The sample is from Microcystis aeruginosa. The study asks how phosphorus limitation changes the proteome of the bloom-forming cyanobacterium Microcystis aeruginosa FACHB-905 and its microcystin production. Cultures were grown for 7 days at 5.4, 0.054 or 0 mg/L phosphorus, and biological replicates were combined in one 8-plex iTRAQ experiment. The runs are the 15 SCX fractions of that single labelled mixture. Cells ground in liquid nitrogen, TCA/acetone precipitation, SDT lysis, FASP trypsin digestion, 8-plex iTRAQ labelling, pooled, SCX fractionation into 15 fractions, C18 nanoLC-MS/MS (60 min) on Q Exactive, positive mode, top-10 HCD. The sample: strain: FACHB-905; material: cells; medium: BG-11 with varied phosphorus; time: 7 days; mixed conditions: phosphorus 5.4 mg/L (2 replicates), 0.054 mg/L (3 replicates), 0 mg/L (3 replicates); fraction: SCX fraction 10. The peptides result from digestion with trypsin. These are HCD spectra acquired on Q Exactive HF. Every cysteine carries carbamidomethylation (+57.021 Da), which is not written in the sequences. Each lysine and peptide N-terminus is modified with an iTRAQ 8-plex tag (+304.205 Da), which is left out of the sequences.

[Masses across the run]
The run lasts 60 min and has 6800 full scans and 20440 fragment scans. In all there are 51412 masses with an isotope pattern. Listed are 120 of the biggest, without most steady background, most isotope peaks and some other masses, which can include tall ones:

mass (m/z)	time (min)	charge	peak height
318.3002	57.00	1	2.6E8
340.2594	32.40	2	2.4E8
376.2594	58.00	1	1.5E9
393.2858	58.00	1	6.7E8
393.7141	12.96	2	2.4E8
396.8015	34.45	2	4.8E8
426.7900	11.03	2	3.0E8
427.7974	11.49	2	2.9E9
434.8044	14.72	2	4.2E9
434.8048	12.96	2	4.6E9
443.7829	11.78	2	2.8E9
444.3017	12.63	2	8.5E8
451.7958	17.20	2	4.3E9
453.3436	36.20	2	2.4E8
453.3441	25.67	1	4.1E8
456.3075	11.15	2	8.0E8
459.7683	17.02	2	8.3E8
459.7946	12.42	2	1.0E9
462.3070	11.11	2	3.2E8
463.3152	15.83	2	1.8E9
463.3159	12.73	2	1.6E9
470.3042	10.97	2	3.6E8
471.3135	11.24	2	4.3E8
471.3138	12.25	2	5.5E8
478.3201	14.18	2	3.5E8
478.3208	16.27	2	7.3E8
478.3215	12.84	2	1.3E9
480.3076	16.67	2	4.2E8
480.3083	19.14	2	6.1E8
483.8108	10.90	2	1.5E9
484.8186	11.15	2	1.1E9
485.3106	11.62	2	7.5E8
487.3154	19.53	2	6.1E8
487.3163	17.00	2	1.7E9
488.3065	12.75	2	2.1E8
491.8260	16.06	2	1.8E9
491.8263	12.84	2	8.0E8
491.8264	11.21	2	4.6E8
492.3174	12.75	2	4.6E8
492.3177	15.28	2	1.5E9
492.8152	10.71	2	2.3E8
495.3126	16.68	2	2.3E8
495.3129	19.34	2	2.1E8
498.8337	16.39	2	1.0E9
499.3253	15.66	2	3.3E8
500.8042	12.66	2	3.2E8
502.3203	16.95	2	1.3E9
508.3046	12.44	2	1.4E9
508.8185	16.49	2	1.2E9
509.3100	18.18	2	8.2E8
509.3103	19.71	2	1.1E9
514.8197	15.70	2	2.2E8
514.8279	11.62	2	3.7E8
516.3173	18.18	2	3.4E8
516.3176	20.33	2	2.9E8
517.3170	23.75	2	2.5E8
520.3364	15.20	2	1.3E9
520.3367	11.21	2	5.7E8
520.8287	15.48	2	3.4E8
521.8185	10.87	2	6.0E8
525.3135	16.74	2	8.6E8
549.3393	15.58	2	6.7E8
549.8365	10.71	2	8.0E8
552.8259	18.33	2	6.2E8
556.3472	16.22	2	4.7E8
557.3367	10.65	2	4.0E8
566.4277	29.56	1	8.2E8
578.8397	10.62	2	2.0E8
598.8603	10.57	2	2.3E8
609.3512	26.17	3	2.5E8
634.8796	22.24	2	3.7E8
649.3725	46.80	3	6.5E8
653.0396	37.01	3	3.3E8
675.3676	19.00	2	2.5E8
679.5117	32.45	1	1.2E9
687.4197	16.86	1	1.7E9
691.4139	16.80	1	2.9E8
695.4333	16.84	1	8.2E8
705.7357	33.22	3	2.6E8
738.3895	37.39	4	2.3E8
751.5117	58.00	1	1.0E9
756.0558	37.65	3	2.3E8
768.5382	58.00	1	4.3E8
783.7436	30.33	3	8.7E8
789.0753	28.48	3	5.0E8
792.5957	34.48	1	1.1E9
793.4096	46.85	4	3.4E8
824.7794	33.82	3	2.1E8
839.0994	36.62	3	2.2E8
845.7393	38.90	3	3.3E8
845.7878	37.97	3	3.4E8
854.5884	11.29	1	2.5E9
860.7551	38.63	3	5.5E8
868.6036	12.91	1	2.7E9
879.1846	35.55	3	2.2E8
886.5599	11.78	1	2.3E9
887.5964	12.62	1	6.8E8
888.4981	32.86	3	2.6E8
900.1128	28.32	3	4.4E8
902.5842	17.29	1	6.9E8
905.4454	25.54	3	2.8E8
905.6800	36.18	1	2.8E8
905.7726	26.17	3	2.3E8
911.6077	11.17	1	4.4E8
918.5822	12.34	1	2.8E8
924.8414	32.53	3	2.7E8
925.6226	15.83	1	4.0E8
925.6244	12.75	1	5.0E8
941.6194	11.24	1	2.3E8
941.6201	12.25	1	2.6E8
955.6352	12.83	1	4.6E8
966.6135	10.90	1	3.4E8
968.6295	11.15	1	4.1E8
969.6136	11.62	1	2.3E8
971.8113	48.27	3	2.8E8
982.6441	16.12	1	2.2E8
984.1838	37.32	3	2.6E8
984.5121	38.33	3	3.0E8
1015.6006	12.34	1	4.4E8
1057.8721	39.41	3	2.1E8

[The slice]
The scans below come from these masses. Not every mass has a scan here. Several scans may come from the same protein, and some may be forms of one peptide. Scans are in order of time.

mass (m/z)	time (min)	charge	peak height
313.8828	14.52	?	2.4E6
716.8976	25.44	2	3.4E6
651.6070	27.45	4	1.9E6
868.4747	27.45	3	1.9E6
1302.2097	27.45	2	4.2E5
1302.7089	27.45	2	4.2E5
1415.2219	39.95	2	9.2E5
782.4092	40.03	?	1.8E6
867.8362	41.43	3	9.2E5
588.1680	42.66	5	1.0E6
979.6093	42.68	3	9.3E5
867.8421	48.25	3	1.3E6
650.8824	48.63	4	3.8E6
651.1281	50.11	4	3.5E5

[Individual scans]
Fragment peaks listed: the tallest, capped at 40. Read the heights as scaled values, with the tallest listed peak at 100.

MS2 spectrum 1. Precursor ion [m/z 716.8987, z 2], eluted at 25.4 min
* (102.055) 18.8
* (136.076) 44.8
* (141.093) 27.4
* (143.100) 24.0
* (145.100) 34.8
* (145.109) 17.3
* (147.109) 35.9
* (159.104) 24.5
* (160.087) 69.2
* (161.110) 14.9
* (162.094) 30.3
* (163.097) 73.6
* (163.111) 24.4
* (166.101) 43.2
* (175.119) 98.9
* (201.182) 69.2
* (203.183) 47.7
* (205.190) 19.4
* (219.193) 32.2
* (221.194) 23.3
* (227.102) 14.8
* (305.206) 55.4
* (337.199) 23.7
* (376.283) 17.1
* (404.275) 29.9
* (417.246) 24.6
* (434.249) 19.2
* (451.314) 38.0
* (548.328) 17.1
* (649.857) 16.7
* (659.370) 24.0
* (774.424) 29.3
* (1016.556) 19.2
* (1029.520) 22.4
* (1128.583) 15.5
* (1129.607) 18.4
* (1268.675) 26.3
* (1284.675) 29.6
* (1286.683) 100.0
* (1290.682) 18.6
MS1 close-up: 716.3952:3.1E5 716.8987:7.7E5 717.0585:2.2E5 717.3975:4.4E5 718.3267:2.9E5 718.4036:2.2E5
Possible peptides:
1. VGSPEIEIER, 99%
Source protein: Carboxysome formation protein (ccmA, B0JPE1)
Fragment assignments:
mz,ion
175.12,y1
404.28,b1
774.42,b5
417.25,y3
659.37,y5
1029.52,y9
1016.56,b7
102.06,imm(E)
376.28,a1
548.33,b3

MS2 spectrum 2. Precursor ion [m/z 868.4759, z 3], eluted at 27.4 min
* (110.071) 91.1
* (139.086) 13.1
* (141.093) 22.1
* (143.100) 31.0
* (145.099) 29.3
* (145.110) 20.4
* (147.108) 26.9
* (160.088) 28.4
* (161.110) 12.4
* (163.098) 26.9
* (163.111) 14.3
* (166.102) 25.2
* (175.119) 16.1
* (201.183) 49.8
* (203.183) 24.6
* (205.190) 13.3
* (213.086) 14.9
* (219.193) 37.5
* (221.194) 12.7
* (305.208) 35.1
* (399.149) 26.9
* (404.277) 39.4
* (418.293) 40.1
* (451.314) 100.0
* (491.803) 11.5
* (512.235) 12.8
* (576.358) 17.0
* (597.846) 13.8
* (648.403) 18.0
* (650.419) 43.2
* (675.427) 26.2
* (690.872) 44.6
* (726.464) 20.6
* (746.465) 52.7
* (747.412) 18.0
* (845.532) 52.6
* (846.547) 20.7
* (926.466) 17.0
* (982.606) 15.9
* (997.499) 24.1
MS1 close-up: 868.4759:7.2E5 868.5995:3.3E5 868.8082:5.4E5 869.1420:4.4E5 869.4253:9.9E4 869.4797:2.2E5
Possible peptides:
1. VTAVAVHPDGEIIASGSEDK, 99%
Source protein: WD-repeat protein (MAE_15280, B0JV16)
Fragment assignments:
mz,ion
451.31,y1
110.07,imm(H)
746.47,b5
845.53,b6
690.87,b11(2+)
404.28,b1
305.21,cleaved tag
399.15,int PDGE
675.43,b4
997.50,y7
747.41,b12(2+)
926.47,y6
576.36,b3
213.09,int PD
597.85,b9(2+)
491.80,b7(2+)

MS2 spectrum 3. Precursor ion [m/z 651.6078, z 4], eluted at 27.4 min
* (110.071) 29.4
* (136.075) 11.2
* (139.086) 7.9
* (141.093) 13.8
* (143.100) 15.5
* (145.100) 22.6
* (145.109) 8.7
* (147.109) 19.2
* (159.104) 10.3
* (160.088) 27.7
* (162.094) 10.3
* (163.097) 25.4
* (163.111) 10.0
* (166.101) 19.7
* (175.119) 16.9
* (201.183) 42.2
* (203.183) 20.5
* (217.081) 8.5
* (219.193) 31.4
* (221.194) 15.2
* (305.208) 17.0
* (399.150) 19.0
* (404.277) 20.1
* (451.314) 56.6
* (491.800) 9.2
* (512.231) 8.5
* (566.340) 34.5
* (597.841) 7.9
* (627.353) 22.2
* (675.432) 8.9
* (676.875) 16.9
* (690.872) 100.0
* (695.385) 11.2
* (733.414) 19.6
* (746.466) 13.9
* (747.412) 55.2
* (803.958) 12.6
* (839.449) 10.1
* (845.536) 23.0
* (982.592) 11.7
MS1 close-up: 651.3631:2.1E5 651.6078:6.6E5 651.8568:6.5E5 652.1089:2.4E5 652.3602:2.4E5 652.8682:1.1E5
The same neutral mass as scan 2, at another charge and at about the same time. Recurring here: scan 2's b4, b5, b6, b7(2+), b9(2+), b11(2+), b12(2+) and y1.
Possible peptides:
1. VTAVAVHPDGEIIASGSEDK, 99%
Source protein: WD-repeat protein (MAE_15280, B0JV16)
Fragment assignments:
mz,ion
690.87,b11(2+)
451.31,y1
747.41,b12(2+)
566.34,y2
110.07,imm(H)
845.54,b6
404.28,b1
399.15,int PDGE
746.47,b5
803.96,b13(2+)
982.59,b7
695.39,y3
839.45,y5
491.80,b7(2+)
675.43,b4
512.23,int PDGEI
217.08,int SE
597.84,b9(2+)

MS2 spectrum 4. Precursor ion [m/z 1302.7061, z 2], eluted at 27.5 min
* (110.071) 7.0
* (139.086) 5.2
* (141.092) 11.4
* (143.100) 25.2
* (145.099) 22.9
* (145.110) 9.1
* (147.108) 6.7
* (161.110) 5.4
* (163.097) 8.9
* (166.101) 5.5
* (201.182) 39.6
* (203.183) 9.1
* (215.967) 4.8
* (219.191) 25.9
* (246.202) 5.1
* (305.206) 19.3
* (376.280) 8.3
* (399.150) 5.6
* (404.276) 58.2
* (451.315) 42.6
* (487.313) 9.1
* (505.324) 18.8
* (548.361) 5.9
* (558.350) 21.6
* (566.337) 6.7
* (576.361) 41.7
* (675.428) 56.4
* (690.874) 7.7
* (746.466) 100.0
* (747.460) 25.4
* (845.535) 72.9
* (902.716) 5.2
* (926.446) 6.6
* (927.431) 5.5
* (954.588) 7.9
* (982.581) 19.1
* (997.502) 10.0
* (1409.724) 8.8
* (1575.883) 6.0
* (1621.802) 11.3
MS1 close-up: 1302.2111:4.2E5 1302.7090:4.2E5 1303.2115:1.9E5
Possible peptides:
1. VTAVAVHPDGEIIASGSEDK isolated at M+1, 99%
Source protein: WD-repeat protein (MAE_15280, B0JV16)
Fragment assignments:
mz,ion
746.47,b5
845.54,b6
404.28,b1
675.43,b4
451.32,y1
576.36,b3
558.35,b3-H2O
982.58,b7
505.32,b2
1621.80,y13
997.50,y7
487.31,b2-H2O
1409.72,y11
376.28,a1
954.59,a7
690.87,b11(2+)
110.07,imm(H)
566.34,y2
926.45,y6
548.36,a3
399.15,int PDGE

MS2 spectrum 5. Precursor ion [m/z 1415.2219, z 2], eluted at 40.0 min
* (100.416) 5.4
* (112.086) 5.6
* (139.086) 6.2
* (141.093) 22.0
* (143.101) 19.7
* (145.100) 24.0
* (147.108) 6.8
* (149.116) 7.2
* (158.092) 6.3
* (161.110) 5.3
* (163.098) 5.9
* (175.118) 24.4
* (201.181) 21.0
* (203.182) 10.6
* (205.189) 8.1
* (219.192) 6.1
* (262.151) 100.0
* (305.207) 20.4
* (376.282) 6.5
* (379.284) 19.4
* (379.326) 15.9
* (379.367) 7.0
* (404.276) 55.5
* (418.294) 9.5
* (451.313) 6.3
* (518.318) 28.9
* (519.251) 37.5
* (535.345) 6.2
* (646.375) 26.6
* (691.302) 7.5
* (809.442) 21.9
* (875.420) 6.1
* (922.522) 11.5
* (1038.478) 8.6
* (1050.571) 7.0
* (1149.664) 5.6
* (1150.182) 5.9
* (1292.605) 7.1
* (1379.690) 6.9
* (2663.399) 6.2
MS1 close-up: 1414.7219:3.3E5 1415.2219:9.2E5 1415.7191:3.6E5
Possible peptides:
1. VNQYLQTVENPSIYAIGDAADSR isolated at M+1, 98%
Source protein: Type 2 NADH dehydrogenase (ndbB2, B0JSF8)
Fragment assignments:
mz,ion
262.15,y2
404.28,b1
519.25,y5
518.32,b2
646.38,b3
175.12,y1
809.44,b4
922.52,b5
1038.48,y10
691.30,y7
1050.57,b6
376.28,a1
158.09,y1-NH3
875.42,y9
112.09,imm(R-NH3)

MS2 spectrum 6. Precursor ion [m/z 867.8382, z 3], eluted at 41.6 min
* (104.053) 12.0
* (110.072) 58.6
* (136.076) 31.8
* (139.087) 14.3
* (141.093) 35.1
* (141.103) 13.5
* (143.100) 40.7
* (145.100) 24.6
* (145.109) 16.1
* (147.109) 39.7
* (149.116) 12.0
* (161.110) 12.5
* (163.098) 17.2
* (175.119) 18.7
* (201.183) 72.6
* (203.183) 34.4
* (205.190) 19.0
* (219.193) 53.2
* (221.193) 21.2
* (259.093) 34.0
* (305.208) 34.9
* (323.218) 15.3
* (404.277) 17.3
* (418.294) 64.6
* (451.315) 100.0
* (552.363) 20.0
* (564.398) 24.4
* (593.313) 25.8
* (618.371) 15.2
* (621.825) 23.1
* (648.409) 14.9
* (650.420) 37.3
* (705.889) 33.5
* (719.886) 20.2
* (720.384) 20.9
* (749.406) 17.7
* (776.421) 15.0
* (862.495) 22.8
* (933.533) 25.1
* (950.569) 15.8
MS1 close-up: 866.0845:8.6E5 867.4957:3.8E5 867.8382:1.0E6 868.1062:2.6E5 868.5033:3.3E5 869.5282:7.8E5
Possible peptides:
1. IAEMLAHDGPVLVN(+0.98)AIVTK isolated at M+1, 80%
2. IAEMLAHDGPVLVNAIVTK isolated at M+2, 10%
Source protein: Acetolactate synthase (ilvG, B0JX05)
Fragment assignments (top candidate):
mz,ion
451.32,y1
418.29,b1
110.07,imm(H)
305.21,cleaved tag
593.31,b8(2+)
933.53,b6
621.83,b9(2+)
862.50,b5
720.38,b11(2+) M+1
719.89,b11(2+)
552.36,y2
749.41,b4
950.57,y6
618.37,b3
776.42,b12(2+)
104.05,imm(M)

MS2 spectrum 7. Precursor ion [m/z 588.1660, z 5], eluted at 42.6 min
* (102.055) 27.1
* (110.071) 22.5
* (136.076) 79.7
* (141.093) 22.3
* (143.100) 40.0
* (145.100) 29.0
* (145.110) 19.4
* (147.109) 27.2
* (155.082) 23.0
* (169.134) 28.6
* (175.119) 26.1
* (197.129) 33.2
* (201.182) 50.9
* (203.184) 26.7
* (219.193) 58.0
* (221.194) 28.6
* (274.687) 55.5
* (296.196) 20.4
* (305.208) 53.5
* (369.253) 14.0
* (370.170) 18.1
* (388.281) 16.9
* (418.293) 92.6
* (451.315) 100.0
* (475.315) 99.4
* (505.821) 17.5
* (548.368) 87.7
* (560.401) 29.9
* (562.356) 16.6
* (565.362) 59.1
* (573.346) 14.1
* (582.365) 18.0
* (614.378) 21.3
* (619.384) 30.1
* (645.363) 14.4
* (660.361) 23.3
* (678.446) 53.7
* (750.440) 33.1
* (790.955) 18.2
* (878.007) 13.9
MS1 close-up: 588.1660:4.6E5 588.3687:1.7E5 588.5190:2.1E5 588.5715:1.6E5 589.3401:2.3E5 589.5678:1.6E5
Possible peptides:
1. LFLVEGTEEKPVVIILPK, 90%
Source protein: Putative peptidase M (MAE_07990, B0JQG2)
Fragment assignments:
mz,ion
451.32,y1
418.29,b1
548.37,y2
565.36,b2
274.69,y2(2+)
678.45,b3
305.21,cleaved tag
102.06,imm(E)
296.20,int PVV
878.01,b10(2+)

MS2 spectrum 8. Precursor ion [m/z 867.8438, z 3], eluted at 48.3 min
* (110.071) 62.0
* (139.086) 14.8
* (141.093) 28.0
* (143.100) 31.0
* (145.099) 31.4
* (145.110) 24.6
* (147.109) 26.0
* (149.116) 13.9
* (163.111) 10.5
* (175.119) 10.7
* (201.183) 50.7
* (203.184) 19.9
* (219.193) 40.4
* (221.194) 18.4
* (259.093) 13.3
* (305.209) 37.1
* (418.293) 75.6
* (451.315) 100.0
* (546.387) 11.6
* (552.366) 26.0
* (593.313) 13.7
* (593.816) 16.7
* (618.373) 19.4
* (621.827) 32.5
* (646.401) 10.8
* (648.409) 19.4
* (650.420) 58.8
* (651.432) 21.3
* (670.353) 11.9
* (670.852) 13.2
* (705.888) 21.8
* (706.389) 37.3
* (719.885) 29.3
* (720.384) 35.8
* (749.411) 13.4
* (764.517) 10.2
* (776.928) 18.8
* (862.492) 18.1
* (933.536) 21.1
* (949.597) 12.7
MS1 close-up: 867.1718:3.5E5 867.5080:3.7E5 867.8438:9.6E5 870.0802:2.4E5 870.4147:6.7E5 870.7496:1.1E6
Possible peptides:
1. IAEMLAHDGPVLVNAIVTK isolated at M+2, 99%
Source protein: Acetolactate synthase (ilvG, B0JX05)
Fragment assignments:
mz,ion
451.32,y1
418.29,b1
110.07,imm(H)
720.38,b11(2+) M+1
621.83,b9(2+)
719.89,b11(2+)
552.37,y2
651.43,y3
933.54,b6
618.37,b3
862.49,b5
593.82,b8(2+) M+1
593.31,b8(2+)
749.41,b4
670.85,b10(2+) M+1
949.60,y6
670.35,b10(2+)
764.52,y4

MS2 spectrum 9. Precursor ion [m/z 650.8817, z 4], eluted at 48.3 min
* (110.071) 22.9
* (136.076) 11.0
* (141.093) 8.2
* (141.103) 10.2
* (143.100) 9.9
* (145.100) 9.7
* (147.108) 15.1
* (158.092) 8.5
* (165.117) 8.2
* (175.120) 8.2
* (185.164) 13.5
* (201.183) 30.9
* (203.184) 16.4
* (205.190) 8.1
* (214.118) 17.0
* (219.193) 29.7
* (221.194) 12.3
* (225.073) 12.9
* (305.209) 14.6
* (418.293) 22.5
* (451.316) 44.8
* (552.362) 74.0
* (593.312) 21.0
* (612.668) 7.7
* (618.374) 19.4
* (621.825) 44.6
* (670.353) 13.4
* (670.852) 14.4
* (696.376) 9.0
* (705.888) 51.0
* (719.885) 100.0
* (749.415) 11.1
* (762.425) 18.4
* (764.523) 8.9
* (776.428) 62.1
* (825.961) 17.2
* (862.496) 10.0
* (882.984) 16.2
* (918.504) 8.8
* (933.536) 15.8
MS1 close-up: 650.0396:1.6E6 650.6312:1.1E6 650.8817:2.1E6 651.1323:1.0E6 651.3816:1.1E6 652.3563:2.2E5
Possible peptides:
1. IAEMLAHDGPVLVNAIVTK isolated at M+1, 99%
Source protein: Acetolactate synthase (ilvG, B0JX05)
Fragment assignments:
mz,ion
719.89,b11(2+)
552.36,y2
776.43,b12(2+)
451.32,y1
621.83,b9(2+)
110.07,imm(H)
418.29,b1
593.31,b8(2+)
618.37,b3
825.96,b13(2+)
214.12,int VN
882.98,b14(2+)
933.54,b6
305.21,cleaved tag
670.85,b10(2+) M+1
670.35,b10(2+)
749.42,b4
862.50,b5
764.52,y4
918.50,b15(2+)

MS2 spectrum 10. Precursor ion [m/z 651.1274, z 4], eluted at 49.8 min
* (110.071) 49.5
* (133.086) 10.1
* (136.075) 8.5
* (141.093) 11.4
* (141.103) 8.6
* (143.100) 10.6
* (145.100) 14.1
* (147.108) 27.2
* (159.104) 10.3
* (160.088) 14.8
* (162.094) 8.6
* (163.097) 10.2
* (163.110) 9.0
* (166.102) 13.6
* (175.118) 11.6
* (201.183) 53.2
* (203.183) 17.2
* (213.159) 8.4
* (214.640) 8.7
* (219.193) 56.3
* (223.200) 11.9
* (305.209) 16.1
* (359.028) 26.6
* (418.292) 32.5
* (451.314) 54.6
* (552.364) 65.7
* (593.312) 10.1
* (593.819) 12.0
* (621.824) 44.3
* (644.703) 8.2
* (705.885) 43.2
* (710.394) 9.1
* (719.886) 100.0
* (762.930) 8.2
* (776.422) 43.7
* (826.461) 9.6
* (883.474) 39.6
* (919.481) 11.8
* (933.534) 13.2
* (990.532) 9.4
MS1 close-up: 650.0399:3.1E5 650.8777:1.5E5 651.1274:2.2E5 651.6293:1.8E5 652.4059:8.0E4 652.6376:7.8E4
Possible peptides:
1. IAEMLAHDGPVLVN(+0.98)AIVTK isolated at M+1, 85%
Source protein: Acetolactate synthase (ilvG, B0JX05)
Fragment assignments:
mz,ion
719.89,b11(2+)
552.36,y2
451.31,y1
110.07,imm(H)
621.82,b9(2+)
776.42,b12(2+)
883.47,b14(2+)
418.29,b1
305.21,cleaved tag
933.53,b6
593.82,b8(2+) M+1
593.31,b8(2+)
213.16,int VL

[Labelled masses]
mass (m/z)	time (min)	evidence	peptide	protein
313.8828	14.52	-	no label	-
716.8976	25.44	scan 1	VGSPEIEIER	ccmA
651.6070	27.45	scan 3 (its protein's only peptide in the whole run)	VTAVAVHPDGEIIASGSEDK	WD-repeat protein (B0JV16) (rests on one peptide)
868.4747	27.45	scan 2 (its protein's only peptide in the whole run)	VTAVAVHPDGEIIASGSEDK	WD-repeat protein (B0JV16) (rests on one peptide)
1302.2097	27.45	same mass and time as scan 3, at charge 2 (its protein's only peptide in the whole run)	VTAVAVHPDGEIIASGSEDK	WD-repeat protein (B0JV16) (rests on one peptide)
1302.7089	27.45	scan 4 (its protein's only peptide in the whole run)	VTAVAVHPDGEIIASGSEDK isolated at M+1	WD-repeat protein (B0JV16) (rests on one peptide)
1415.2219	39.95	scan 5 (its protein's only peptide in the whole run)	VNQYLQTVENPSIYAIGDAADSR isolated at M+1	ndbB2 (rests on one peptide)
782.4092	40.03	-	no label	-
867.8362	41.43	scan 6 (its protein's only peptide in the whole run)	IAEMLAHDGPVLVN(+0.98)AIVTK isolated at M+1 (uncertain)	ilvG (rests on one peptide)
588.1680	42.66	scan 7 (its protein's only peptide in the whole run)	LFLVEGTEEKPVVIILPK	Putative peptidase M (B0JQG2) (rests on one peptide)
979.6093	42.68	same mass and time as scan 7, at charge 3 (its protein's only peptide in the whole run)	LFLVEGTEEKPVVIILPK	Putative peptidase M (B0JQG2) (rests on one peptide)
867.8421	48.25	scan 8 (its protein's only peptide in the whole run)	IAEMLAHDGPVLVNAIVTK isolated at M+2	ilvG (rests on one peptide)
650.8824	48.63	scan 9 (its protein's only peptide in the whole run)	IAEMLAHDGPVLVNAIVTK isolated at M+1	ilvG (rests on one peptide)
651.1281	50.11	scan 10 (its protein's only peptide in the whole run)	IAEMLAHDGPVLVN(+0.98)AIVTK isolated at M+1	ilvG (rests on one peptide)